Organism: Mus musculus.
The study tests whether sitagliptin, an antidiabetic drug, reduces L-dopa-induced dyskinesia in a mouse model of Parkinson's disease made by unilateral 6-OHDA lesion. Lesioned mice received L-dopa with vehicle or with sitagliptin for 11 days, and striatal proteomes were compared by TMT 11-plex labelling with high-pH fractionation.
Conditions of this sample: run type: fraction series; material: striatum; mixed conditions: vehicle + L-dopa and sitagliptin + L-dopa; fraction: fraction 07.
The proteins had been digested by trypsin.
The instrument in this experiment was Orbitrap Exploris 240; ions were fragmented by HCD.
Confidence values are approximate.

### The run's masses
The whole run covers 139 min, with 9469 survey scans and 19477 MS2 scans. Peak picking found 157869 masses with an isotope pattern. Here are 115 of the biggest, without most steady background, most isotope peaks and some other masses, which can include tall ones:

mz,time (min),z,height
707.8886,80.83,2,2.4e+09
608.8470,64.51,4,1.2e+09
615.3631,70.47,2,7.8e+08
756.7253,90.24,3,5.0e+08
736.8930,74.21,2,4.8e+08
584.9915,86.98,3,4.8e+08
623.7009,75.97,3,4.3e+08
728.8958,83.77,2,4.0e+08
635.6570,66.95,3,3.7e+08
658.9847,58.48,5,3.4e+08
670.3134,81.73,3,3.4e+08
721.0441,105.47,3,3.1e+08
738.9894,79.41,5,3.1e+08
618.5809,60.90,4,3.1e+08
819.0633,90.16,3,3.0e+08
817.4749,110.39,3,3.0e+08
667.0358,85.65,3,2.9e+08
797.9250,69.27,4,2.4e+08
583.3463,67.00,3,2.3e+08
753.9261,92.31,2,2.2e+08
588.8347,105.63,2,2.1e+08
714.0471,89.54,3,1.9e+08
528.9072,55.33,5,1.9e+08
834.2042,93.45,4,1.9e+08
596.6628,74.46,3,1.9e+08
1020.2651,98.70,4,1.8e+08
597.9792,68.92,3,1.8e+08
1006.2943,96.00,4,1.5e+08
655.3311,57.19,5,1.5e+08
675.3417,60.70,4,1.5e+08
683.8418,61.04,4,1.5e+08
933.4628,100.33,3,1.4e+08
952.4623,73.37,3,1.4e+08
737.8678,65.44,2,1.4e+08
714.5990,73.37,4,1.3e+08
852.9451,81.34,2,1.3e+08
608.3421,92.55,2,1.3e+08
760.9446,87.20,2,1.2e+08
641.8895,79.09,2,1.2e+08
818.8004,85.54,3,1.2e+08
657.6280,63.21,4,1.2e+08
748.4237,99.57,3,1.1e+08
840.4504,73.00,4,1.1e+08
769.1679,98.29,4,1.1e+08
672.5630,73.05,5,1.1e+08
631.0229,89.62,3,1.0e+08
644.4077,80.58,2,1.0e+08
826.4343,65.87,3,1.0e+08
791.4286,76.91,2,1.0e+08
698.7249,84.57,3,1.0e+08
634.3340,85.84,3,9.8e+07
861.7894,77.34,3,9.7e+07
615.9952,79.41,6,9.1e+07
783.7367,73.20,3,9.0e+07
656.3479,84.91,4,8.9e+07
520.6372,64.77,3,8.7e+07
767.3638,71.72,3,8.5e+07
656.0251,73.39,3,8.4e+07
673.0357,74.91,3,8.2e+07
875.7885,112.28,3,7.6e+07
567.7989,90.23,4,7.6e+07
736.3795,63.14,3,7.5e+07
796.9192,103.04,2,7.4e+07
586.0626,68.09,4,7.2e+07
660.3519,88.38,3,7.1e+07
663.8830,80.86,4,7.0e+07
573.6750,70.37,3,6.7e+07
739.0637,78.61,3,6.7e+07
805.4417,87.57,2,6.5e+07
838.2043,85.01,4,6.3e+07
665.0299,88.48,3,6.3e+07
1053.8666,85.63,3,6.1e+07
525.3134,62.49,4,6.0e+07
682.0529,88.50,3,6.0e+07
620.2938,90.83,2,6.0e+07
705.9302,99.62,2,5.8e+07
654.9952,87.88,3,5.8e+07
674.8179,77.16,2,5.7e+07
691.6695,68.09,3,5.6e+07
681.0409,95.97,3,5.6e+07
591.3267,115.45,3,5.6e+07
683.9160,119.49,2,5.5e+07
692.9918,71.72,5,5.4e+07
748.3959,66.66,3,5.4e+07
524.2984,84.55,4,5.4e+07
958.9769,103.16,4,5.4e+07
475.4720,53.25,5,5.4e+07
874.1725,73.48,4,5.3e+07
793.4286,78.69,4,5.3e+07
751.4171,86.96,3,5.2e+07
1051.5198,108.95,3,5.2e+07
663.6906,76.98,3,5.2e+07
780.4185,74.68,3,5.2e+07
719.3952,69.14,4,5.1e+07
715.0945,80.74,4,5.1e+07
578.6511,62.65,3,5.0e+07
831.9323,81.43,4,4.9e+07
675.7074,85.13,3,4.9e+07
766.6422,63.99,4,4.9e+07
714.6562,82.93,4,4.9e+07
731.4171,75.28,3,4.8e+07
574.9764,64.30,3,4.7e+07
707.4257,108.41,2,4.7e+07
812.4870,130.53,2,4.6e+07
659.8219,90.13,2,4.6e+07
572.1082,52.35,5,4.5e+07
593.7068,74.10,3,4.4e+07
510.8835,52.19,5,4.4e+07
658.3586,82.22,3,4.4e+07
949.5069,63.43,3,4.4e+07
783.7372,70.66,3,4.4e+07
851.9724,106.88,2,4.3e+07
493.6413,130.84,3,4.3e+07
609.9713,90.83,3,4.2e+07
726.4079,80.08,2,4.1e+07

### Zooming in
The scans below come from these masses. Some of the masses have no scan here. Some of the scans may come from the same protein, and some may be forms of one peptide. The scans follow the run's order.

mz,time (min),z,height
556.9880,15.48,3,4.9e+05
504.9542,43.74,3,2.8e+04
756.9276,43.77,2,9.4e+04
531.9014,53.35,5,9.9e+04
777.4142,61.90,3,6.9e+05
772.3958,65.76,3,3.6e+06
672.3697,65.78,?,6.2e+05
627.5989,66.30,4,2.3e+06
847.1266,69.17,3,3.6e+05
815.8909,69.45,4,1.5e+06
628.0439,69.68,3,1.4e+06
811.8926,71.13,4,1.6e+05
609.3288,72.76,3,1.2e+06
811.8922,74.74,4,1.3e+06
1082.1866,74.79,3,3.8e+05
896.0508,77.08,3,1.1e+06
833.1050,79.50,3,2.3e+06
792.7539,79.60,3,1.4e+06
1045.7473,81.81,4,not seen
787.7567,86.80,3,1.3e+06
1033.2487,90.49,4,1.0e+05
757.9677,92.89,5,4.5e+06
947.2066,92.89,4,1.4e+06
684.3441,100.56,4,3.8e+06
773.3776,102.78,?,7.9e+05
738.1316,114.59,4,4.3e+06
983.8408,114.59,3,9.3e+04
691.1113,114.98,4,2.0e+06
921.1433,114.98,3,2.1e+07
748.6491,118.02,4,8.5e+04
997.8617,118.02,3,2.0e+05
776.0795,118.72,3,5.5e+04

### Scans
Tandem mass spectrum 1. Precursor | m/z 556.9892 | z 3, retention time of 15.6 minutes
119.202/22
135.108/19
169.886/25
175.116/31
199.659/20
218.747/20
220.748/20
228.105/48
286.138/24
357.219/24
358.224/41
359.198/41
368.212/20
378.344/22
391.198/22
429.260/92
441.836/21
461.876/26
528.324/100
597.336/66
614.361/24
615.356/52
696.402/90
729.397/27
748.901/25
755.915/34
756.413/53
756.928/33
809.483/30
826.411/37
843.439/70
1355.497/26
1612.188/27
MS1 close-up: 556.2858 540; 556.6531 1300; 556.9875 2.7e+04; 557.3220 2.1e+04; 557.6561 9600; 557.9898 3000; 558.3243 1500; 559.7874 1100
Ion assignments:
  175.116 y1
  357.219 y6^2
  358.224 b2
  359.198 y3
  429.260 b3
  528.324 b4
  597.336 y5-NH3
  614.361 y5
  615.356 b5
  696.402 y6-NH3
  729.397 b6
  809.483 y7-NH3
  826.411 b7-NH3
  843.439 b7
Match: [+229.1629]-GAAVSNNIVVRPSR [99%]

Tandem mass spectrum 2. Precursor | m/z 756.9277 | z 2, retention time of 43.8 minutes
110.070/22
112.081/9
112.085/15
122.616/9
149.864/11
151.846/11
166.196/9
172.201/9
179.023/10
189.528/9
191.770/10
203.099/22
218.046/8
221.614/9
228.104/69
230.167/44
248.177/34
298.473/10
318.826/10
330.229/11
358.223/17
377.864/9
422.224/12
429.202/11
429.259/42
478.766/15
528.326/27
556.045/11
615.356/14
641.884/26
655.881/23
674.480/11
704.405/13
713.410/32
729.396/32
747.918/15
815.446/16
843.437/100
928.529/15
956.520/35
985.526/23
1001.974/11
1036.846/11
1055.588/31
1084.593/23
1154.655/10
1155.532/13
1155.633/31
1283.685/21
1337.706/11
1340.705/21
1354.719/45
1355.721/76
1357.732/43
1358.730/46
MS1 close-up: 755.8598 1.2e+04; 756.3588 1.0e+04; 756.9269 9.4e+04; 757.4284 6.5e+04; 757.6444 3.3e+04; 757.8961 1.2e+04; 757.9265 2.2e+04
Relative to scan 1, this peptide measures about 156.10 Da lighter. The peaks in common include that scan's b2, b3, b4, b5, b6 and b7. Shifted by that mass: that scan's y3 to 203.099 (y2 here).
Ion assignments:
  112.085 immonium R-NH3
  203.099 y2
  230.167 whole tag
  330.229 a2
  358.223 b2
  429.202 int(SNNI)
  429.259 b3
  528.326 b4
  615.356 b5
  655.881 b11^2
  704.405 b12^2
  729.396 b6
  747.918 prec-H2O^2
  815.446 a7
  843.437 b7
  928.529 a8
  956.520 b8
  985.526 y9
  1055.588 b9
  1084.593 y10
  1154.655 b10
  1155.633 y11
Match: [+229.1629]-GAAVSNNIVVRPS [99%]

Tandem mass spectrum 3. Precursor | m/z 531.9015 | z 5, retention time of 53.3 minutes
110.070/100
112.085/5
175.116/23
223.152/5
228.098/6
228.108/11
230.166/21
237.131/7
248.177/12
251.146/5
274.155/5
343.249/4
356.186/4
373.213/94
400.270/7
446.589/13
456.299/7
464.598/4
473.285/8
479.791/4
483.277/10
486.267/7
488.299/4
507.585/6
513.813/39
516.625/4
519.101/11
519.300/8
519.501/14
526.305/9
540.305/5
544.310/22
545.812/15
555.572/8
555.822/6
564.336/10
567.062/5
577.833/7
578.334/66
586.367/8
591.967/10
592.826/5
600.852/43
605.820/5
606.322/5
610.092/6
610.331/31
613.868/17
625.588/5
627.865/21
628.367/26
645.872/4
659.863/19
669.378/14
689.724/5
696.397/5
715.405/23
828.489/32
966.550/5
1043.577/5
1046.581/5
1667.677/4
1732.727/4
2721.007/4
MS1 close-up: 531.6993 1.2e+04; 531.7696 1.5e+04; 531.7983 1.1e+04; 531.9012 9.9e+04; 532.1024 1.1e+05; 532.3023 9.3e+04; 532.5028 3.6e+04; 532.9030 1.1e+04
Ion assignments:
  110.070 immonium H
  112.085 immonium R-NH3
  175.116 y1
  223.152 int(HL-CO)
  230.166 whole tag
  237.131 int(VH)
  251.146 int(HL)
  343.249 b1
  356.186 y3-NH3
  373.213 y3
  400.270 b2
  446.589 y9^3
  473.285 int(K[+229.1629]N[+0.9840])
  479.791 y6^2
  488.299 b5^2
  519.101 prec-CH4SO^5
  519.300 prec-CH4SO^5 iso1
  519.501 prec-CH4SO^5 iso2
  544.310 y7^2
  545.812 b6^2
  586.367 int(IK[+229.1629]D)
  600.852 y8^2
  610.331 b7^2
  659.863 b8^2
  669.378 y9^2
  715.405 int(EIK[+229.1629]D)
  1046.581 y14-NH3^2
Match: [+229.1629]-LGM[+15.9949]AK[+229.1629]N[+0.9840]EVHLEIK[+229.1629]DPTR [99%]

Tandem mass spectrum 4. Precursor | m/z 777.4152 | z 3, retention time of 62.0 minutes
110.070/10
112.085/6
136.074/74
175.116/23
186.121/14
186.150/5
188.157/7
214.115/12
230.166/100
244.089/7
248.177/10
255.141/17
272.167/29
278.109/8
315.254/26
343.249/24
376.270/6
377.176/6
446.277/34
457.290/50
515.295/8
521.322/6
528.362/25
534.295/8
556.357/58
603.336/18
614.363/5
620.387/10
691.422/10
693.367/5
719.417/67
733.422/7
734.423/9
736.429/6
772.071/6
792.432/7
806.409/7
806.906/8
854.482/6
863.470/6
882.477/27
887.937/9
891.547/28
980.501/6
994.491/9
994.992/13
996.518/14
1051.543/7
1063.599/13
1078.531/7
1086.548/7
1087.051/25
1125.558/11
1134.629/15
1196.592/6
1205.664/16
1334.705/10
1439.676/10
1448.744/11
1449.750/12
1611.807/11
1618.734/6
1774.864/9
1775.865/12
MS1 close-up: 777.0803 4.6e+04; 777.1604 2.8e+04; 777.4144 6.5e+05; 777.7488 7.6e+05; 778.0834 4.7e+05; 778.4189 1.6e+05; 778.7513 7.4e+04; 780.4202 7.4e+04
Ion assignments:
  112.085 immonium R-NH3
  136.074 immonium Y
  175.116 y1
  186.121 y3^2
  214.115 int(NV)
  230.166 whole tag
  244.089 int(NE)
  255.141 y2-NH3
  272.167 y2
  278.109 int(YN)
  315.254 a1
  343.249 b1
  377.176 int(NVY)
  446.277 y5^2
  457.290 b2
  521.322 int(K[+229.1629]Y)
  528.362 a3
  534.295 y4
  556.357 b3
  603.336 y9^2
  620.387 int(K[+229.1629]YV)
  691.422 a4
  693.367 int(GN[+0.9840]K[+229.1629]Y)
  719.417 b4
  806.409 y12^2
  806.906 y12^2 iso1
  854.482 a5
  882.477 b5
  887.937 y13^2
  891.547 y5
  980.501 b13^2
  994.491 y15^2
  994.992 y15^2 iso1
  996.518 b6
  1063.599 y7
  1125.558 b7
  1134.629 y8
  1196.592 b8
  1205.664 y9
  1334.705 y10
  1439.676 b11
  1448.744 y11
  1449.750 y11 iso1
  1611.807 y12
  1774.864 y13
  1775.865 y13 iso1
Match: [+229.1629]-INVYYNEAAGN[+0.9840]K[+229.1629]YVPR [99%]

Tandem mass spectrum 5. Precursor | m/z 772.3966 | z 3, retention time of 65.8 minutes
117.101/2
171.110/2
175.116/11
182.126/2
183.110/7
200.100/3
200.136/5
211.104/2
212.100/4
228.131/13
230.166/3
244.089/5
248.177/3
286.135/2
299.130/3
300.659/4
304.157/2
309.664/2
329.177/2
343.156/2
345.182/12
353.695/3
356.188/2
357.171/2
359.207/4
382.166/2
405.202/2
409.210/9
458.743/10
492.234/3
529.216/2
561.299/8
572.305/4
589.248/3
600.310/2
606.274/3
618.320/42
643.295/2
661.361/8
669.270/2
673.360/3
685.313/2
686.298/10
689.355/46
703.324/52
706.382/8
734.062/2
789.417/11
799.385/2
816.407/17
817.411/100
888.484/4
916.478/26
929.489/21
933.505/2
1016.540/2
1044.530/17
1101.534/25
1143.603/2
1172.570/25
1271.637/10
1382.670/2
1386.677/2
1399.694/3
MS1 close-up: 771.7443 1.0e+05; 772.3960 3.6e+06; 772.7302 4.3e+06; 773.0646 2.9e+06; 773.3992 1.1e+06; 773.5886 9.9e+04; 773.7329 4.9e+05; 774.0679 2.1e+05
Ion assignments:
  171.110 int(VA)
  175.116 y1
  200.100 int(AQ)
  200.136 int(QV-CO)
  212.100 int(PN)
  228.131 int(QV)
  230.166 whole tag
  244.089 int(AGD)
  286.135 int(GDL)
  299.130 int(PNS)
  304.157 y2
  343.156 int(VAGD)
  356.188 int(QVQ)
  357.171 int(AGDL)
  359.207 b1
  405.202 y3
  492.234 y4
  529.216 int(PNSTE)
  561.299 b3
  589.248 y5-NH3
  600.310 b4-H2O
  606.274 y5
  618.320 b4
  661.361 a5
  685.313 y6-H2O
  686.298 y6-NH3
  689.355 b5
  703.324 y6
  789.417 a6
  799.385 y7-NH3
  816.407 y7
  817.411 b6
  888.484 a7
  916.478 b7
  929.489 y8
  1016.540 a8
  1044.530 b8
  1101.534 y10
  1143.603 b9
  1172.570 y11
  1271.637 y12
  1382.670 y13-NH3
  1386.677 b12
  1399.694 y13
Match: [+229.1629]-ETTGAQVQVAGDLLPNSTER [99%]

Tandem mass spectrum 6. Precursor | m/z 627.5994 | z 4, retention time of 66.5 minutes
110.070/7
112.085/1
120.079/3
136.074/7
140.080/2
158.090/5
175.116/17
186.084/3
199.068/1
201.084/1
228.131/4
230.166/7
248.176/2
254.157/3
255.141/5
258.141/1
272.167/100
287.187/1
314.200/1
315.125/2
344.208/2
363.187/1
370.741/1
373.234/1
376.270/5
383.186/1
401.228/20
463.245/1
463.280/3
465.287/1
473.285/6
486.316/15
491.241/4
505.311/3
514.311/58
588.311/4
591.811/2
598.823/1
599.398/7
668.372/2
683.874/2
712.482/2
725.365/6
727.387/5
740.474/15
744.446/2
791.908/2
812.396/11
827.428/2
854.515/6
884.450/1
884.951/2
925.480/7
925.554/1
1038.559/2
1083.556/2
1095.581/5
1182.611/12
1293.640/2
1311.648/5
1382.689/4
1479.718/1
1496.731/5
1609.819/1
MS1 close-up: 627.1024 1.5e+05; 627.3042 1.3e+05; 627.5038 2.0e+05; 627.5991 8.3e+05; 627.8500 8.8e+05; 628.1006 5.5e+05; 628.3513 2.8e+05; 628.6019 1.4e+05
Ion assignments:
  110.070 immonium H
  112.085 immonium R-NH3
  158.090 y1-NH3
  175.116 y1
  186.084 int(NA)
  201.084 int(AE)
  228.131 int(NL)
  230.166 whole tag
  254.157 y2-H2O
  255.141 y2-NH3
  258.141 int(SGL)
  272.167 y2
  287.187 b1
  314.200 int(LLS)
  315.125 int(NAE)
  373.234 a2
  401.228 b2
  473.285 int(DK[+229.1629])
  486.316 a3
  514.311 b3
  588.311 int(DK[+229.1629]D)
  598.823 y8^2
  683.874 y10^2
  712.482 a5
  725.365 int(HDK[+229.1629]D)
  727.387 y11^2
  740.474 b5
  744.446 y4
  791.908 y12^2
  827.428 y13^2
  854.515 b6
  884.450 y14^2
  884.951 y14^2 iso1
  925.554 b7
  1083.556 y7
Match: [+229.1629]-GNLLINAESGLLSHDK[+229.1629]DPR [99%]

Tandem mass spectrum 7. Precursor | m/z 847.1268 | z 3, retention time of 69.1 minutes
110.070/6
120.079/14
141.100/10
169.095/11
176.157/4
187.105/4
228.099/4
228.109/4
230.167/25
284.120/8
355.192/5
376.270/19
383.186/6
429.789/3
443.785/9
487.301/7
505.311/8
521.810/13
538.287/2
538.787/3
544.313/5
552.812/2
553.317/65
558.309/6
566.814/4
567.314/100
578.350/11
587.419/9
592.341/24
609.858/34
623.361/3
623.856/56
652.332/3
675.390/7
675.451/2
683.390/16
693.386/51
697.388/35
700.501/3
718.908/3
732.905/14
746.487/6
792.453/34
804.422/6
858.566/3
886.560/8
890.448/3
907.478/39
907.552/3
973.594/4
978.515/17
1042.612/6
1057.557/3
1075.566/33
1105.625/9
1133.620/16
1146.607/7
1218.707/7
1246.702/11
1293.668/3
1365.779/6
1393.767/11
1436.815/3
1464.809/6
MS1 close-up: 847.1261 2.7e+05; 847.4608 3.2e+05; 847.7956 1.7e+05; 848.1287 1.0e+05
Ion assignments:
  120.079 immonium F
  141.100 int(AP-CO)
  169.095 int(AP)
  230.167 whole tag
  284.120 int(PAN[+0.9840])
  376.270 y1
  383.186 int(PAN[+0.9840]V)
  443.785 b4^2
  487.301 b5^2
  505.311 y2
  538.287 y8^2
  538.787 y8^2 iso1
  558.309 b6-H2O^2
  567.314 b6^2
  587.419 b1
  592.341 y3
  623.856 b7^2
  693.386 y4
  697.388 b8^2
  700.501 b2
  732.905 b9^2
  792.453 y5
  858.566 a4
  886.560 b4
  890.448 y6-NH3
  907.478 y6
  973.594 b5
  978.515 y7
  1057.557 y8-H2O
  1075.566 y8
  1105.625 a6
  1133.620 b6
  1146.607 y9
  1218.707 a7
  1246.702 b7
  1293.668 y10
  1365.779 a8
  1393.767 b8
  1436.815 a9
  1464.809 b9
Match: [+229.1629]-K[+229.1629]LGESC[+57.0215]IFAPAN[+0.9840]VTSEK[+229.1629] [99%]

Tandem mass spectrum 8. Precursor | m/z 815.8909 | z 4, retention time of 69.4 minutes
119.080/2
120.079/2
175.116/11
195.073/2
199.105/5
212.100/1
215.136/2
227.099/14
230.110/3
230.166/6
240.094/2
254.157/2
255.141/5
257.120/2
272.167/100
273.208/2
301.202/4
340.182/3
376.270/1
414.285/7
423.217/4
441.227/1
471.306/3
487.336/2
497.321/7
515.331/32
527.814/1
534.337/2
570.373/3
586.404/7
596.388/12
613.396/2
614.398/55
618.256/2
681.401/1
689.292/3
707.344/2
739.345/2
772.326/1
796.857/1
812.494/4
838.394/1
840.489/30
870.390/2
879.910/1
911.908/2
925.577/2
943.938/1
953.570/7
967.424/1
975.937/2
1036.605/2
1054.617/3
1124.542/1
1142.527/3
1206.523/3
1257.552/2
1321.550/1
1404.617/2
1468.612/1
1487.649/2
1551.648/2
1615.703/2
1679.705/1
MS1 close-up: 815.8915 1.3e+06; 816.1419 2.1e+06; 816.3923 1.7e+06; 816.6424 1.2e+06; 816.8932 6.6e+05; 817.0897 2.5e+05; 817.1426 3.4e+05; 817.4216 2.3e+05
Ion assignments:
  120.079 immonium F
  175.116 y1
  199.105 int(PE-CO)
  212.100 int(TQ-H2O)
  215.136 int(LT)
  227.099 int(PE)
  230.110 int(TQ)
  230.166 whole tag
  254.157 y2-H2O
  255.141 y2-NH3
  257.120 int(QQ)
  272.167 y2
  273.208 a1
  301.202 b1
  340.182 int(PEL)
  414.285 b2
  441.227 int(PELT)
  487.336 a3
  497.321 b3-H2O
  515.331 b3
  586.404 a4
  596.388 b4-H2O
  614.398 b4
  618.256 y5
  689.292 y6
  772.326 y7-CH4SO
  812.494 a6
  840.489 b6
  925.577 a7
  953.570 b7
  1036.605 b8-H2O
  1054.617 b8
Match: [+229.1629]-ALTVPELTQQMFDSK[+229.1629]NM[+31.9898]M[+15.9949]AAC[+57.0215]DPR [30%] / [+229.1629]-ALTVPELTQQM[+15.9949]FDSK[+229.1629]NM[+31.9898]MAAC[+57.0215]DPR [30%] / [+229.1629]-ALTVPELTQQM[+15.9949]FDSK[+229.1629]NMM[+31.9898]AAC[+57.0215]DPR [25%]
The site of the modification is ambiguous.

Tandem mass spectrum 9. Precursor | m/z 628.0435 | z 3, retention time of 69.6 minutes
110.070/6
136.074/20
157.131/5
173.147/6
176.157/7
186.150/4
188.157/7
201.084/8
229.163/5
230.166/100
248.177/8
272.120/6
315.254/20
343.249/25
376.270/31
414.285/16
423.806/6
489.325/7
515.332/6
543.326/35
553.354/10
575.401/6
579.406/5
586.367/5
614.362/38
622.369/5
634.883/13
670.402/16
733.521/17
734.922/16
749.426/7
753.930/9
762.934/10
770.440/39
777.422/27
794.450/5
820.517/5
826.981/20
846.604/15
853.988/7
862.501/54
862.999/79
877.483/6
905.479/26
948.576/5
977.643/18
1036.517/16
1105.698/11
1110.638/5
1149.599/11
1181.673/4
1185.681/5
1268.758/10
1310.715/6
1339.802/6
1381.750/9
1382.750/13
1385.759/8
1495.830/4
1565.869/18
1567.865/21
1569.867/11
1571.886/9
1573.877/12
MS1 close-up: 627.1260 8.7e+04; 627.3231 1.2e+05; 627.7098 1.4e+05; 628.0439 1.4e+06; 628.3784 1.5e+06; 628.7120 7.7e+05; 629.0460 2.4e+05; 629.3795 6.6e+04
Ion assignments:
  136.074 immonium Y
  201.084 int(AE)
  230.166 whole tag
  272.120 int(AEA)
  315.254 a1
  343.249 b1
  376.270 y1
  414.285 b2
  423.806 y3^2
  489.325 y4^2
  515.332 a3
  543.326 b3
  553.354 y5^2
  586.367 a4
  614.362 b4
  622.369 prec-NH3^3
  634.883 y6^2
  670.402 y7^2
  733.521 y2
  734.922 y8^2
  749.426 a5
  753.930 b9^2
  770.440 y9^2
  777.422 b5
  846.604 y3
  877.483 a6
  905.479 b6
  977.643 y4
  1036.517 b7
  1105.698 y5
  1149.599 b8
  1268.758 y6
  1339.802 y7
Match: [+229.1629]-IAEAYQMLK[+229.1629]K[+229.1629] [99%]

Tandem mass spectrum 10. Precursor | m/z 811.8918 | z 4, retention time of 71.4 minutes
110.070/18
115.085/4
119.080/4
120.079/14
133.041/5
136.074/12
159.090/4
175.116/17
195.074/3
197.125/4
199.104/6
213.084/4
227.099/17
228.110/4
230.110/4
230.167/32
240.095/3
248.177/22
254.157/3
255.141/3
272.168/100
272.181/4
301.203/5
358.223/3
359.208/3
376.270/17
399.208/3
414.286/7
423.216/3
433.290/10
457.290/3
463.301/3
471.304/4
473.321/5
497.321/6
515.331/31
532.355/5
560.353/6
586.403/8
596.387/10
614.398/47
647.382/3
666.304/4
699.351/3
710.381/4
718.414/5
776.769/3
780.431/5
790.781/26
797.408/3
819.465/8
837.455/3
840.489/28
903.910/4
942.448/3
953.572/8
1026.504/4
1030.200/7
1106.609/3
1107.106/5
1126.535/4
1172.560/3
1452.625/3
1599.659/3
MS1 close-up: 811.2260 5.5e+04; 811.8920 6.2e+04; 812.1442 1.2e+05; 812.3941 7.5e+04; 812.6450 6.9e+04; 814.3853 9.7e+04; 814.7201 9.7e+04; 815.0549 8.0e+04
Ion assignments:
  120.079 immonium F
  133.041 immonium C(cam)
  175.116 y1
  197.125 int(VP)
  199.104 int(PE-CO)
  213.084 int(DP)
  227.099 int(PE)
  230.110 int(TQ)
  230.167 whole tag
  254.157 y2-H2O
  255.141 y2-NH3
  272.168 y2
  301.203 b1
  414.286 b2
  497.321 b3-H2O
  515.331 b3
  586.403 a4
  596.387 b4-H2O
  614.398 b4
  840.489 b6
  953.572 b7
Match: [+229.1629]-ALTVPELTQQMFDSK[+229.1629]NM[+15.9949]M[+15.9949]AAC[+57.0215]DPR [35%] / [+229.1629]-ALTVPELTQQM[+15.9949]FDSK[+229.1629]NMM[+15.9949]AAC[+57.0215]DPR [30%] / [+229.1629]-ALTVPELTQQM[+15.9949]FDSK[+229.1629]NM[+15.9949]MAAC[+57.0215]DPR [25%]
The site of the modification is ambiguous.

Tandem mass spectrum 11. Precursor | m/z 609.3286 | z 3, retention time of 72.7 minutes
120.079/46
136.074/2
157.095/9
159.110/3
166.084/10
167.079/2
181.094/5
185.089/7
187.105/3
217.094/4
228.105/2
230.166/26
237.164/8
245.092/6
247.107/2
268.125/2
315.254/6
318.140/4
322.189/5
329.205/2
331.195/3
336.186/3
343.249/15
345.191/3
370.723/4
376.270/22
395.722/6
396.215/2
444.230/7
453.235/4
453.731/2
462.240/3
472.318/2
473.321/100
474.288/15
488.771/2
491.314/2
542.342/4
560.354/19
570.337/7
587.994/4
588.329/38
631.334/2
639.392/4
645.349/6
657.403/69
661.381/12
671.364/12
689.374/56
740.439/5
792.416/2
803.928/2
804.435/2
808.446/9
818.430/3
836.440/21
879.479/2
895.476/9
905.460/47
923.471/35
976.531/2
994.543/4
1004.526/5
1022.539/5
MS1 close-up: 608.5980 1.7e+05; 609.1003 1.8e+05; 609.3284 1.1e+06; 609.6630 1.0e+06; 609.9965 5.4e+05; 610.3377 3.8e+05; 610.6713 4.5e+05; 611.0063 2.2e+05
Ion assignments:
  120.079 immonium F
  157.095 int(PS-CO)
  159.110 int(SV-CO)
  167.079 int(PS-H2O)
  185.089 int(PS)
  187.105 int(SV)
  230.166 whole tag
  237.164 y2^2
  245.092 int(M[+15.9949]P)
  247.107 int(VM[+15.9949])
  315.254 a1
  329.205 y4^2
  343.249 b1
  376.270 y1
  473.321 y2
  474.288 b2
  542.342 y3-H2O
  560.354 y3
  587.994 prec-CH4SO^3
  588.329 b3
  639.392 y4-H2O
  657.403 y4
  661.381 a4
  671.364 b4-H2O
  689.374 b4
  740.439 y5-CH4SO
  804.435 y5
  808.446 a5
  818.430 b5-H2O
  836.440 b5
  895.476 a6
  905.460 b6-H2O
  923.471 b6
  994.543 a7
  1004.526 b7-H2O
  1022.539 b7
Match: [+229.1629]-IMNTFSVM[+15.9949]PSPK[+229.1629] [99%]

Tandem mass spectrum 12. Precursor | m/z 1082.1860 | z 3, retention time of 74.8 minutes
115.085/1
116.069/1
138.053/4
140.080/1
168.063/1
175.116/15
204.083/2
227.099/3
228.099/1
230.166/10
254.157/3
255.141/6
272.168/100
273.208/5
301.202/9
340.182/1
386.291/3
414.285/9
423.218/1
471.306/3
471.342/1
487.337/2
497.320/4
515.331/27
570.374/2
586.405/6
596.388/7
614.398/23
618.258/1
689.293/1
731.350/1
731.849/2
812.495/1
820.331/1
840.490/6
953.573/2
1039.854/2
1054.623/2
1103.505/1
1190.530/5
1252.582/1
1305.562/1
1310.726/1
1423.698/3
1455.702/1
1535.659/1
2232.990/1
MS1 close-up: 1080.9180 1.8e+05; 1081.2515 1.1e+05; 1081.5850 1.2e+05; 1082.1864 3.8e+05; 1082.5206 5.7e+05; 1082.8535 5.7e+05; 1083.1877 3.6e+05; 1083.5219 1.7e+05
Ion assignments:
  175.116 y1
  227.099 int(PE)
  230.166 whole tag
  254.157 y2-H2O
  255.141 y2-NH3
  272.168 y2
  273.208 a1
  301.202 b1
  340.182 int(PEL)
  386.291 a2
  414.285 b2
  487.337 a3
  497.320 b3-H2O
  515.331 b3
  586.405 a4
  596.388 b4-H2O
  614.398 b4
  618.258 y5
  689.293 y6
  812.495 a6
  820.331 y7
  840.490 b6
  953.573 b7
  1054.623 b8
  1310.726 b10
Match: [+229.1629]-ALTVPELTQQM[+15.9949]FDSK[+229.1629]NM[+15.9949]MAAC[+57.0215]DPR [90%]

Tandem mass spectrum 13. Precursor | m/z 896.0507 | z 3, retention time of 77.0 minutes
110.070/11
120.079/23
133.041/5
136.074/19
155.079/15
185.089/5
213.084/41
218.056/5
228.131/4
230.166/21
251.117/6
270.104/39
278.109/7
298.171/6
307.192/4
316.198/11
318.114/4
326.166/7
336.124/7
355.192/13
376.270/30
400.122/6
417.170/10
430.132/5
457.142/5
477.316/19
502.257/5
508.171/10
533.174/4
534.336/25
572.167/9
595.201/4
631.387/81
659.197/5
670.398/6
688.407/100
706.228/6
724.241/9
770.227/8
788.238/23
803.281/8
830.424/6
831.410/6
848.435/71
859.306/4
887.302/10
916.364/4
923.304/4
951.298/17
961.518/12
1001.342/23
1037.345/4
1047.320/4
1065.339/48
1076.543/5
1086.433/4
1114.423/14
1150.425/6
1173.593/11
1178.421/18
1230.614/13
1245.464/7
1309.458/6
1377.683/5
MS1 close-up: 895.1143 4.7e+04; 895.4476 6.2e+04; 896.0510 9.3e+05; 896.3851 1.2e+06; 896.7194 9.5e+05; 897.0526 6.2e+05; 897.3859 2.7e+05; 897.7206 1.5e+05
Ion assignments:
  110.070 immonium H
  120.079 immonium F
  133.041 immonium C(cam)
  136.074 immonium Y
  155.079 int(GP)
  185.089 int(PD-CO)
  213.084 int(PD)
  218.056 int(C[+57.0215]G)
  228.131 int(NI)
  230.166 whole tag
  270.104 int(GPD)
  278.109 int(YN)
  307.192 y4-H2O^2
  316.198 y4^2
  326.166 int(PDI)
  336.124 b3-CH4SO
  376.270 y1
  400.122 b3
  417.170 int(FGPD)
  457.142 b4
  477.316 y2
  508.171 b5-CH4SO
  533.174 b9^2
  534.336 y3
  572.167 b5
  595.201 b6-CH4SO
  631.387 y4
  659.197 b6
  670.398 y5-H2O
  688.407 y5
  724.241 b7-CH4SO
  770.227 b7-H2O
  788.238 b7
  830.424 y6-H2O
  831.410 y6-NH3
  848.435 y6
  887.302 b8-CH4SO
  923.304 a8
  951.298 b8
  961.518 y7
  1001.342 b9-CH4SO
  1037.345 a9
  1047.320 b9-H2O
  1065.339 b9
  1076.543 y8
  1114.423 b10-CH4SO
  1150.425 a10
  1173.593 y9
  1178.421 b10
  1230.614 y10
  1245.464 b11-CH4SO
  1309.458 b11
  1377.683 y11
Match: DM[+15.9949]HGDSEYNIMFGPDIC[+57.0215]GPGTK[+229.1629] [95%]

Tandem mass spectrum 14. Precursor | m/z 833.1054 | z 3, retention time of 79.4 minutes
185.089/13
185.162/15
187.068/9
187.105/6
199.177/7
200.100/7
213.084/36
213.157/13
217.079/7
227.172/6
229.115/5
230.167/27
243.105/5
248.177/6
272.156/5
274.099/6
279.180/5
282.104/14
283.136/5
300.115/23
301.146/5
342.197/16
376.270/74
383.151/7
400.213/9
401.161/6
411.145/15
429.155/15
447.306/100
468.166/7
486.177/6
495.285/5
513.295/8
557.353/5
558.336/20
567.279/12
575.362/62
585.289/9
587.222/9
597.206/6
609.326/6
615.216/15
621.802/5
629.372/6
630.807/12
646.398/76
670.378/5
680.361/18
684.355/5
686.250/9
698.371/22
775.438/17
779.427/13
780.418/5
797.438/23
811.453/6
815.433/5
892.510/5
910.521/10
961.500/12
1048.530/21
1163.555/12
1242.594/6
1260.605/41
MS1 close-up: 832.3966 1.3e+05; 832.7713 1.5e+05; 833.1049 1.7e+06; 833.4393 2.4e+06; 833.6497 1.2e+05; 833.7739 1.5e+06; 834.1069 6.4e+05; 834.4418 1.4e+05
Ion assignments:
  185.089 int(PD-CO)
  185.162 a2
  187.068 int(EG)
  199.177 int(LL-CO)
  200.100 int(AQ)
  213.084 int(PD)
  213.157 b2
  217.079 int(SE)
  227.172 int(LL)
  229.115 int(LD)
  230.167 whole tag
  243.105 int(GQG)
  272.156 int(TAV)
  274.099 int(SEG)
  282.104 int(PDS-H2O)
  300.115 int(PDS)
  301.146 int(GATA)
  342.197 int(LLD)
  376.270 y1
  429.155 int(PDSE)
  447.306 y2
  486.177 int(PDSEG)
  557.353 y3-H2O
  558.336 y3-NH3
  575.362 y3
  609.326 b7-H2O
  615.216 int(PDSEGE)
  621.802 y10-H2O^2
  629.372 y4-NH3
  630.807 y10^2
  646.398 y4
  670.378 a8
  680.361 b8-H2O
  698.371 b8
  775.438 y5
  779.427 b9-H2O
  780.418 b9-NH3
  797.438 b9
  815.433 y6-NH3
  892.510 b10-H2O
  910.521 b10
  961.500 y7
  1048.530 y8
  1163.555 y9
  1242.594 y10-H2O
  1260.605 y10
Match: LVGQGATAVLLDVPDSEGEAQAK[+229.1629] [99%]

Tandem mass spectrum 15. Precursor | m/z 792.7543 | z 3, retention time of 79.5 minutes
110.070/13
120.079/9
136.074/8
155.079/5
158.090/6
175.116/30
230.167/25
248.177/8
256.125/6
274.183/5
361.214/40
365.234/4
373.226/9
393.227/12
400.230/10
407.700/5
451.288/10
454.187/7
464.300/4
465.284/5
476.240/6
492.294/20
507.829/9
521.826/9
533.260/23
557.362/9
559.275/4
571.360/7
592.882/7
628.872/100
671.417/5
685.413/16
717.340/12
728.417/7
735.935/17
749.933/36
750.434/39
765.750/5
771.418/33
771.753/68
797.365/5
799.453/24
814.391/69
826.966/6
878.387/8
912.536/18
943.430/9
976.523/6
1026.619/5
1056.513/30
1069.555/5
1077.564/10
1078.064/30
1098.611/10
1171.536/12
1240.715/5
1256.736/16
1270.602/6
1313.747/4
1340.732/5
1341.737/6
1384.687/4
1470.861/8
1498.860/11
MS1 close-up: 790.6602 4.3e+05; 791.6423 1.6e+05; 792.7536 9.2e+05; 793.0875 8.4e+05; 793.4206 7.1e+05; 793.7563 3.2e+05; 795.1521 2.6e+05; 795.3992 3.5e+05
Ion assignments:
  136.074 immonium Y
  155.079 int(PG)
  158.090 y1-NH3
  175.116 y1
  230.167 whole tag
  256.125 int(PGT)
  274.183 y2
  361.214 y3
  365.234 a1
  373.226 b4^2
  393.227 b1
  400.230 b5-NH3^2
  464.300 a2
  465.284 b6^2
  476.240 y4
  492.294 b2
  521.826 b7^2
  559.275 y5-CH4SO
  571.360 b8^2
  628.872 b9^2
  685.413 b10^2
  717.340 y7-CH4SO
  728.417 b4-NH3
  749.933 b11^2
  750.434 b11^2 iso1
  771.418 prec-CH4SO^3
  771.753 prec-CH4SO^3 iso1
  799.453 b5-NH3
  814.391 y8-CH4SO
  826.966 b13^2
  878.387 y8
  912.536 b6-NH3
  943.430 y9-CH4SO
  1056.513 y10-CH4SO
  1171.536 y11-CH4SO
  1256.736 b9
  1270.602 y12-CH4SO
  1470.861 a11
  1498.860 b11
Match: [+229.1629]-YVPRAILVDLEPGTM[+15.9949]DSVR [99%]

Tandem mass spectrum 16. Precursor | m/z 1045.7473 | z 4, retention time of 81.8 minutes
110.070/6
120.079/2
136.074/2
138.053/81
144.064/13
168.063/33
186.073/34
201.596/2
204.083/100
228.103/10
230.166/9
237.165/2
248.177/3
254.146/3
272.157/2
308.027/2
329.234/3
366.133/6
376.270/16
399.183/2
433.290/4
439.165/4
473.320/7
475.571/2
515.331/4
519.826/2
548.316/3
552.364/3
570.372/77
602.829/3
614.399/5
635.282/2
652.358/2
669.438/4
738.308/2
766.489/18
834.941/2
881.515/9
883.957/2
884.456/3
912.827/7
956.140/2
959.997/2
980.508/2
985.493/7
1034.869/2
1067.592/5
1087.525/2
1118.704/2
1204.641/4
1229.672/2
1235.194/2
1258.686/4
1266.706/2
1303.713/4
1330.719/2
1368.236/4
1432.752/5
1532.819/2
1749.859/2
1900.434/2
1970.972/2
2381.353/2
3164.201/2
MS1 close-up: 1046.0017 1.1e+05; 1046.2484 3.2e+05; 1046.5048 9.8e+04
Ion assignments:
  110.070 immonium H
  138.053 HexNAc fragment oxonium
  144.064 HexNAc fragment oxonium
  168.063 HexNAc-2H2O oxonium
  186.073 HexNAc-H2O oxonium
  204.083 HexNAc oxonium
  230.166 whole tag
  237.165 y2^2
  329.234 b1
  366.133 HexHexNAc oxonium
  376.270 y1
  439.165 int(HWD)
  473.320 y2
  515.331 b3
  552.364 y3-H2O
  570.372 y3
  602.829 y8^2
  614.399 b4
  669.438 y4
  766.489 y5
  881.515 y6
  883.957 b14^2
  884.456 b14^2 iso1
  959.997 y15^2
  1067.592 y7
  1229.672 b10
  1266.706 Y0^2
  1303.713 y9
  1368.236 Y1^2
  1432.752 y10
Match: [+229.1629]-VSVVNSTLAEVHWDPVPPK[+229.1629] with an N-glycan of about 1648 Da, composition not settled [90%]

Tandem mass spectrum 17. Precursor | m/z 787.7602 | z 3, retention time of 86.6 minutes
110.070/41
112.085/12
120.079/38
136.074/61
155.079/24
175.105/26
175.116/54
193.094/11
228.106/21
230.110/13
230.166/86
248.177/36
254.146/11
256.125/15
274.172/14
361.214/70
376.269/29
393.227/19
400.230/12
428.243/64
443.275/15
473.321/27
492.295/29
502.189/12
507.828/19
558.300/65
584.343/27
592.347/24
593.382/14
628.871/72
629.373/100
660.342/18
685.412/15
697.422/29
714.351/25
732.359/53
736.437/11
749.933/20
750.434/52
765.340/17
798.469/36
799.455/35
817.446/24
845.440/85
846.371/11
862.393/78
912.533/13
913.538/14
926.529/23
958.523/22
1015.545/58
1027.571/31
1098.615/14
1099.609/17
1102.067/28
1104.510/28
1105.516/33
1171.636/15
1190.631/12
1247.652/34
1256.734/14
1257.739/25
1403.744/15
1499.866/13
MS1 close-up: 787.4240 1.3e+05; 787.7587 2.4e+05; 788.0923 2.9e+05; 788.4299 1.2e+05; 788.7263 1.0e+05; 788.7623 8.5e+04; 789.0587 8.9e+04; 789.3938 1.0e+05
Ion assignments:
  112.085 immonium R-NH3
  136.074 immonium Y
  175.116 y1
  230.110 y4-NH3^2
  230.166 whole tag
  256.125 int(PGT)
  361.214 y3
  393.227 b1
  400.230 b5-NH3^2
  492.295 b2
  502.189 int(PGTMD)
  628.871 b9^2
  629.373 b9^2 iso1
  685.412 b10^2
  749.933 b11^2
  750.434 b11^2 iso1
  765.340 y7
  799.455 b5-NH3
  862.393 y8
  912.533 b6-NH3
  913.538 b6-NH3 iso1
  1104.510 y10
  1105.516 y10 iso1
  1256.734 b9
  1257.739 b9 iso1
Match: [+229.1629]-YVPRAILVDLEPGTMDSVR via the M+1 peak [90%]

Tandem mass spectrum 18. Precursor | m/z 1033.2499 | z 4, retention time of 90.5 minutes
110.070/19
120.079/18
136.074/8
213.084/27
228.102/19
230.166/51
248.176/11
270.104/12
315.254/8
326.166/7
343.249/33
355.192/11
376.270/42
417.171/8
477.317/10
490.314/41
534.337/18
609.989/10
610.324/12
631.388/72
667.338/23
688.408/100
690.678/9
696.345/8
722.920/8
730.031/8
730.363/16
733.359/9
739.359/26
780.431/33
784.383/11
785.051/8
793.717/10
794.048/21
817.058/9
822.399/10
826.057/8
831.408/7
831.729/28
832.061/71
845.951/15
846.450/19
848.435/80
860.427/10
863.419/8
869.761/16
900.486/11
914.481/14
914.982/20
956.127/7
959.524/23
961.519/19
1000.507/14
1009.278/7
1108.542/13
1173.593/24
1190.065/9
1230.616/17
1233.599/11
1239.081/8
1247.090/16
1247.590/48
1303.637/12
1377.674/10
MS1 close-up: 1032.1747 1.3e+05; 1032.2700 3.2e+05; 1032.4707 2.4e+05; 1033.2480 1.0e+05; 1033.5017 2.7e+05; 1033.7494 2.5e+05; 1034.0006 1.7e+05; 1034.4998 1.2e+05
Against scan 13, the neutral mass is about 1443.84 Da heavier. The peaks in common include scan 13's y3, y4, y5, y6, y7, y9, y10 and y11.
Ion assignments:
  110.070 immonium H
  120.079 immonium F
  136.074 immonium Y
  213.084 int(PD)
  230.166 whole tag
  270.104 int(GPD)
  315.254 a1
  326.166 int(PDI)
  343.249 b1
  355.192 int(PSGL)
  376.270 y1
  417.171 int(FGPD)
  477.317 y2
  490.314 b2
  534.337 y3
  609.989 b12^3
  610.324 b12^3 iso1
  631.388 y4
  667.338 b14^3
  688.408 y5
  696.345 b15^3
  722.920 b9^2
  739.359 b16^3
  780.431 b10^2
  793.717 b17^3
  794.048 b17^3 iso1
  831.408 y6-NH3
  831.729 b18^3
  832.061 b18^3 iso1
  845.951 b11^2
  846.450 b11^2 iso1
  848.435 y6
  914.481 b12^2
  914.982 b12^2 iso1
  959.524 b7
  961.519 y7
  1000.507 b14^2
  1108.542 b16^2
  1173.593 y9
  1190.065 b17^2
  1230.616 y10
  1247.090 b18^2
  1303.637 b19^2
  1377.674 y11
Match: [+229.1629]-LFPSGLDQK[+229.1629]DMHGDSEYNIM[+15.9949]FGPDIC[+57.0215]GPGTK[+229.1629] [99%]

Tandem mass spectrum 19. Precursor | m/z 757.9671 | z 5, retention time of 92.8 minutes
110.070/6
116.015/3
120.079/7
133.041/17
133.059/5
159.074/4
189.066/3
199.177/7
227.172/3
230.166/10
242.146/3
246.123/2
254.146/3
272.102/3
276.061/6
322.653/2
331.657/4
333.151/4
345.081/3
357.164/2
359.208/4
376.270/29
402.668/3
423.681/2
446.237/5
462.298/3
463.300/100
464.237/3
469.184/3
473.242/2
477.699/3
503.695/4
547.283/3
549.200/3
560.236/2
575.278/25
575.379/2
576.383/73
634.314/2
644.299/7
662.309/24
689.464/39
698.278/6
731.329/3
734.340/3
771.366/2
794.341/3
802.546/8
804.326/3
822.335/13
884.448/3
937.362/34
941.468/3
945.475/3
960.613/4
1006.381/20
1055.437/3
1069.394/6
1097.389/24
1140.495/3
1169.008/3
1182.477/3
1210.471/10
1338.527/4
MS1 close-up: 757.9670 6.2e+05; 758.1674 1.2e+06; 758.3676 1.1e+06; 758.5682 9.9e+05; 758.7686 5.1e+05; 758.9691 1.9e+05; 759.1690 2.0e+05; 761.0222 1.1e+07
Ion assignments:
  110.070 immonium H
  120.079 immonium F
  133.041 immonium C(cam)
  159.074 int(GT)
  189.066 int(GM)
  199.177 int(LL-CO)
  227.172 int(LL)
  230.166 whole tag
  242.146 int(LQ)
  276.061 int(C[+57.0215]D)
  333.151 int(QGF)
  359.208 b1
  376.270 y1
  446.237 b2
  463.300 y2
  547.283 a3
  575.278 b3
  576.383 y3
  634.314 a4
  644.299 b4-H2O
  662.309 b4
  689.464 y4
  794.341 a5
  802.546 y5
  804.326 b5-H2O
  822.335 b5
  937.362 b6
  960.613 y7
  1069.394 a7
  1097.389 b7
  1182.477 a8
  1210.471 b8
  1338.527 b9
Match: [+229.1629]-ESESC[+57.0215]DC[+57.0215]LQGFQLTHSLGGGTGSGMGTLLISK[+229.1629] [90%]

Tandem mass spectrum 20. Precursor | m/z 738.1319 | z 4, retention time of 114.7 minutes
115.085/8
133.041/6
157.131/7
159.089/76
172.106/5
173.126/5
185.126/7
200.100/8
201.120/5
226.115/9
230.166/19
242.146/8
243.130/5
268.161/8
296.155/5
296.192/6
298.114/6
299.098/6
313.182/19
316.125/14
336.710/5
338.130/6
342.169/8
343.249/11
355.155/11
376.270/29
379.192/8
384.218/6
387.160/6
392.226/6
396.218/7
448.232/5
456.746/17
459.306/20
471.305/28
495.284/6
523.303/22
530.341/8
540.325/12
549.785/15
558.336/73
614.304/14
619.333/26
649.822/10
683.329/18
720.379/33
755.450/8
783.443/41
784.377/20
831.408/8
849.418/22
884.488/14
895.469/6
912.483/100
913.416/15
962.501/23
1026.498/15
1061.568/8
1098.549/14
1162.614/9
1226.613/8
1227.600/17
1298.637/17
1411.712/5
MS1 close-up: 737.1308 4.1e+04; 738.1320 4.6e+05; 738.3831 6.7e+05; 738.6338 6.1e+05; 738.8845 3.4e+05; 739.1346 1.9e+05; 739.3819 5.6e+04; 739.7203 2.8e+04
Ion assignments:
  133.041 immonium C(cam)
  157.131 int(AI-CO)
  159.089 immonium W
  172.106 int(QA-CO)
  173.126 int(TV-CO)
  185.126 int(AI)
  200.100 int(QA)
  201.120 int(TV)
  226.115 int(PQ)
  230.166 whole tag
  242.146 int(IQ)
  243.130 int(LE)
  298.114 int(EW-H2O)
  313.182 int(AIQ)
  316.125 int(EW)
  342.169 y3^2
  343.249 b1
  355.155 int(PQE)
  376.270 y1
  384.218 int(AIQA)
  387.160 int(WEA)
  459.306 y2-CH4SO
  471.305 b2
  523.303 y2
  530.341 a3
  540.325 b3-H2O
  558.336 b3
  619.333 y3-CH4SO
  683.329 y3
  720.379 y4-CH4SO
  755.450 a5
  783.443 b5
  784.377 y4
  849.418 y5-CH4SO
  884.488 a6
  912.483 b6
  913.416 y5
  962.501 y6-CH4SO
  1026.498 y6
  1061.568 y7-CH4SO
  1162.614 y8-CH4SO
  1226.613 y8
  1227.600 b8
  1298.637 b9
  1411.712 b10
Match: [+229.1629]-IQSPQEWEAIQALTVLETC[+57.0215]M[+15.9949]K[+229.1629] [99%]

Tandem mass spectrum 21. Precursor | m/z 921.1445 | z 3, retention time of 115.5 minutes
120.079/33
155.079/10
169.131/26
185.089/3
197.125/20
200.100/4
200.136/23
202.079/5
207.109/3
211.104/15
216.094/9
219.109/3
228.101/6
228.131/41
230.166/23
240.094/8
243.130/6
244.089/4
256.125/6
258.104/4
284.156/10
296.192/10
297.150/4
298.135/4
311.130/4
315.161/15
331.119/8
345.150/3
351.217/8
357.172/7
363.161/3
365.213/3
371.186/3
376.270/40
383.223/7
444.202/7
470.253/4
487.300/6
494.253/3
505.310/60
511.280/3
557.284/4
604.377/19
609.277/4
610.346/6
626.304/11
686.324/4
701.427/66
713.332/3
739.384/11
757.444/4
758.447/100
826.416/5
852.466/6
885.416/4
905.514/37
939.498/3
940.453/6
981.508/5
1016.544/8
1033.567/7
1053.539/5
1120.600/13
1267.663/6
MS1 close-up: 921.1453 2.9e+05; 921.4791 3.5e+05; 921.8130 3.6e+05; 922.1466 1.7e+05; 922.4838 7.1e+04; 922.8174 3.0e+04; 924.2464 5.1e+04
Ion assignments:
  120.079 immonium F
  155.079 int(GP)
  169.131 int(PV-CO)
  185.089 int(SP)
  197.125 int(PV)
  200.100 int(QA)
  200.136 a2
  202.079 int(SN)
  211.104 b2-NH3
  216.094 int(SQ)
  219.109 int(AF)
  228.131 b2
  230.166 whole tag
  240.094 int(EQ-H2O)
  243.130 int(EL)
  244.089 int(NE)
  258.104 int(EQ)
  284.156 int(SPV)
  296.192 int(PVV)
  297.150 b3-H2O
  298.135 b3-NH3
  315.161 b3
  331.119 int(SNE)
  345.150 int(FSQ-H2O)
  351.217 y4^2
  357.172 int(NEL)
  363.161 int(FSQ)
  371.186 int(LEQ)
  376.270 y1
  383.223 int(SPVV)
  444.202 int(SNEL)
  470.253 int(NELL)
  487.300 y2-H2O
  494.253 b5-NH3
  505.310 y2
  511.280 b5
  604.377 y3
  610.346 b6
  626.304 int(PVVSNE)
  701.427 y4
  758.447 y5
  905.514 y6
  940.453 b9
  1016.544 y7-NH3
  1033.567 y7
  1053.539 b10
  1120.600 y8
  1267.663 y9
Match: NLSPVVSNELLEQAFSQFGPVEK[+229.1629] [99%]

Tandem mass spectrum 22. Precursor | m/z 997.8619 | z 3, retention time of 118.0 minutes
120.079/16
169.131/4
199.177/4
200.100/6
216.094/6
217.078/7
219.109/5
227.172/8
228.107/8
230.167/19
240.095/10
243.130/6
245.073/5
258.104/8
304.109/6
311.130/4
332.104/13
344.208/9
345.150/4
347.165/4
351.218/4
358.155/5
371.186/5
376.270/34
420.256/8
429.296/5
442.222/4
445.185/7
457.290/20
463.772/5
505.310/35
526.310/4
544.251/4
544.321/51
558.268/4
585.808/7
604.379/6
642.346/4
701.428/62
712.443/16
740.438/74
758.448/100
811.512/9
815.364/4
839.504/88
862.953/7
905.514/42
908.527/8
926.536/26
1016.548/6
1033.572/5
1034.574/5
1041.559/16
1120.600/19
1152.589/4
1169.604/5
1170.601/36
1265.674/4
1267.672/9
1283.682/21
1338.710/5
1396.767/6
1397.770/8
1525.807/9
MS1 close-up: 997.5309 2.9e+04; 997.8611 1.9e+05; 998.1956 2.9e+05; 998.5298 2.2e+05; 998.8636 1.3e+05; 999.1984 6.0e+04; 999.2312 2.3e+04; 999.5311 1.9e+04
Relative to scan 21, the neutral mass is about 230.15 Da heavier. The peaks in common include scan 21's y3, y4, y4^2, y5, y6, y7, y8 and y9. Moved by the same mass: scan 21's b9 to 1170.601, b10 to 1283.682.
Ion assignments:
  120.079 immonium F
  199.177 int(LL-CO)
  200.100 int(QA)
  216.094 int(SQ)
  217.078 int(N[+0.9840]E-CO)
  219.109 int(AF)
  227.172 int(LL)
  230.167 whole tag
  240.095 int(EQ-H2O)
  243.130 int(EL)
  245.073 int(N[+0.9840]E)
  258.104 int(EQ)
  332.104 int(SN[+0.9840]E)
  344.208 b1
  347.165 int(QAF)
  351.218 y4^2
  358.155 int(N[+0.9840]EL)
  371.186 int(LEQ)
  376.270 y1
  429.296 a2
  442.222 int(LEQA)
  445.185 int(SN[+0.9840]EL)
  457.290 b2
  505.310 y2
  526.310 b3-H2O
  544.321 b3
  604.379 y3
  701.428 y4
  712.443 a5
  740.438 b5
  758.448 y5
  811.512 a6
  839.504 b6
  905.514 y6
  908.527 b7-H2O
  926.536 b7
  1016.548 y7-NH3
  1033.572 y7
  1034.574 y7 iso1
  1041.559 b8
  1120.600 y8
  1152.589 b9-H2O
  1170.601 b9
  1265.674 b10-H2O
  1267.672 y9
  1283.682 b10
  1338.710 y10
  1396.767 b11
  1397.770 b11 iso1
  1525.807 b12
Match: [+229.1629]-NLSPVVSN[+0.9840]ELLEQAFSQFGPVEK[+229.1629] [99%]

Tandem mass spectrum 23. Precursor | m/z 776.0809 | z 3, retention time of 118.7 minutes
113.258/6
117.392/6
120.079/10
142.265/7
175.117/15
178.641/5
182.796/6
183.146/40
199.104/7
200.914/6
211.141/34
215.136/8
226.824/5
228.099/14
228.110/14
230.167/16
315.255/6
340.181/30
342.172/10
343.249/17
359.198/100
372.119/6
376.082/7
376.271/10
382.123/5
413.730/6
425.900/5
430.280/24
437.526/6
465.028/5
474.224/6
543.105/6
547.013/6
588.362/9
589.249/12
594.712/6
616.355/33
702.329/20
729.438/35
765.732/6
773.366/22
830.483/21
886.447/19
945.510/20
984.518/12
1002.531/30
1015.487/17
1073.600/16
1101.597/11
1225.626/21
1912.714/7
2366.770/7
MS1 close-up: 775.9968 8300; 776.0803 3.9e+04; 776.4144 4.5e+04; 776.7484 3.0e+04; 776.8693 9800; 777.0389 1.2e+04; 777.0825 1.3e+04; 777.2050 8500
Ion assignments:
  175.117 y1
  183.146 int(PI-CO)
  211.141 int(PI)
  215.136 int(LT)
  230.167 whole tag
  315.255 a1
  340.181 int(PIE)
  342.172 y3-NH3
  343.249 b1
  359.198 y3
  430.280 b2
  474.224 y4
  588.362 a3
  589.249 y5
  616.355 b3
  702.329 y6
  729.438 b4
  773.366 y7
  830.483 b5
  886.447 y8
  945.510 b6
  984.518 b7-H2O
  1002.531 b7
  1015.487 y9
  1073.600 a8
  1101.597 b8
  1225.626 y11
Match: [+229.1629]-ISWLTN[+0.9840]GVPIEIALDDPSR [99%]

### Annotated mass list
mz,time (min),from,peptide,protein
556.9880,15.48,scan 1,[+229.1629]-GAAVSNNIVVRPSR,Nrcam
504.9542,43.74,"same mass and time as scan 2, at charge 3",[+229.1629]-GAAVSNNIVVRPS,Nrcam
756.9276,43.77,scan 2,[+229.1629]-GAAVSNNIVVRPS,Nrcam
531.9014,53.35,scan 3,[+229.1629]-LGM[+15.9949]AK[+229.1629]N[+0.9840]EVHLEIK[+229.1629]DPTR,Nrcam
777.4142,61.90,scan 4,[+229.1629]-INVYYNEAAGN[+0.9840]K[+229.1629]YVPR,Tubb2a
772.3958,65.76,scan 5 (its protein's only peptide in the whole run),[+229.1629]-ETTGAQVQVAGDLLPNSTER,Pcbp4 (rests on one peptide)
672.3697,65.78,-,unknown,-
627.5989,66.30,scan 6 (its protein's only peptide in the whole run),[+229.1629]-GNLLINAESGLLSHDK[+229.1629]DPR,Syt11 (rests on one peptide)
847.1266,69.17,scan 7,[+229.1629]-K[+229.1629]LGESC[+57.0215]IFAPAN[+0.9840]VTSEK[+229.1629],Hsd17b10
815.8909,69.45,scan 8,[+229.1629]-ALTVPELTQQMFDSK[+229.1629]NM[+31.9898]M[+15.9949]AAC[+57.0215]DPR (site uncertain),Tubb2a (or a close relative)
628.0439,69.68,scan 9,[+229.1629]-IAEAYQMLK[+229.1629]K[+229.1629],Gga1
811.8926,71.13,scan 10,[+229.1629]-ALTVPELTQQMFDSK[+229.1629]NM[+15.9949]M[+15.9949]AAC[+57.0215]DPR (site uncertain),Tubb2a (or a close relative)
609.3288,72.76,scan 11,[+229.1629]-IMNTFSVM[+15.9949]PSPK[+229.1629],Tubb2a (or a close relative)
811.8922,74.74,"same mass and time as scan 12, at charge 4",[+229.1629]-ALTVPELTQQM[+15.9949]FDSK[+229.1629]NM[+15.9949]MAAC[+57.0215]DPR,Tubb2a (or a close relative)
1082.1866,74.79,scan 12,[+229.1629]-ALTVPELTQQM[+15.9949]FDSK[+229.1629]NM[+15.9949]MAAC[+57.0215]DPR,Tubb2a (or a close relative)
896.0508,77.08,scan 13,DM[+15.9949]HGDSEYNIMFGPDIC[+57.0215]GPGTK[+229.1629],Calr
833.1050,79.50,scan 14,LVGQGATAVLLDVPDSEGEAQAK[+229.1629],Hsd17b10
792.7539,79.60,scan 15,[+229.1629]-YVPRAILVDLEPGTM[+15.9949]DSVR,Tubb2a (or a close relative)
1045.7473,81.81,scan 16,[+229.1629]-VSVVNSTLAEVHWDPVPPK[+229.1629] carrying about 1648 Da of N-glycan of unsettled composition,Nrcam
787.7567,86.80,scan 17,[+229.1629]-YVPRAILVDLEPGTMDSVR via the M+1 peak,Tubb2a (or a close relative)
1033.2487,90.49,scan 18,[+229.1629]-LFPSGLDQK[+229.1629]DMHGDSEYNIM[+15.9949]FGPDIC[+57.0215]GPGTK[+229.1629],Calr
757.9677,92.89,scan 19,[+229.1629]-ESESC[+57.0215]DC[+57.0215]LQGFQLTHSLGGGTGSGMGTLLISK[+229.1629],Tubb2a (or a close relative)
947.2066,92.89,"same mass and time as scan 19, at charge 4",[+229.1629]-ESESC[+57.0215]DC[+57.0215]LQGFQLTHSLGGGTGSGMGTLLISK[+229.1629],Tubb2a (or a close relative)
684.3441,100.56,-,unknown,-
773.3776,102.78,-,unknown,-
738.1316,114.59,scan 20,[+229.1629]-IQSPQEWEAIQALTVLETC[+57.0215]M[+15.9949]K[+229.1629],Gga1
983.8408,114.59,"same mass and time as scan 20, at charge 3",[+229.1629]-IQSPQEWEAIQALTVLETC[+57.0215]M[+15.9949]K[+229.1629],Gga1
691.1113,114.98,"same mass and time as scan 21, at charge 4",NLSPVVSNELLEQAFSQFGPVEK[+229.1629],Pspc1
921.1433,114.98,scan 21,NLSPVVSNELLEQAFSQFGPVEK[+229.1629],Pspc1
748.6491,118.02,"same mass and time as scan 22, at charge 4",[+229.1629]-NLSPVVSN[+0.9840]ELLEQAFSQFGPVEK[+229.1629],Pspc1
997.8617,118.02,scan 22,[+229.1629]-NLSPVVSN[+0.9840]ELLEQAFSQFGPVEK[+229.1629],Pspc1
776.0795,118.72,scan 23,[+229.1629]-ISWLTN[+0.9840]GVPIEIALDDPSR,Nrcam

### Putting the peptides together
- Scans 1, 2, 3, 16 and 23: 5 peptides of Neuronal cell adhesion molecule (Nrcam, Q810U4). These scans cover residues 124-137, 386-404, 525-541 and 848-866 of its 1256 residues.
- Scans 4, 8, 10, 11, 12, 15, 17 and 19: 5 peptides of Tubulin beta-2A chain (Tubb2a, Q7TMM9). These scans cover residues 47-77, 123-154, 163-174 and 283-306 of its 445 residues. 4 of the peptides could also come from a close relative.
- Scans 7 and 14: 2 peptides of 3-hydroxyacyl-CoA dehydrogenase type-2 (Hsd17b10, A2AFQ2). These scans cover residues 30-69 of its 271 residues.
- Scans 9 and 20: 2 peptides of ADP-ribosylation factor-binding protein GGA1 (Gga1, Q8R0H9). These scans cover residues 55-75 and 132-141 of its 635 residues.
- Scans 13 and 18: 2 peptides of Calreticulin (Calr, P14211). These scans cover residues 112-142 of its 416 residues.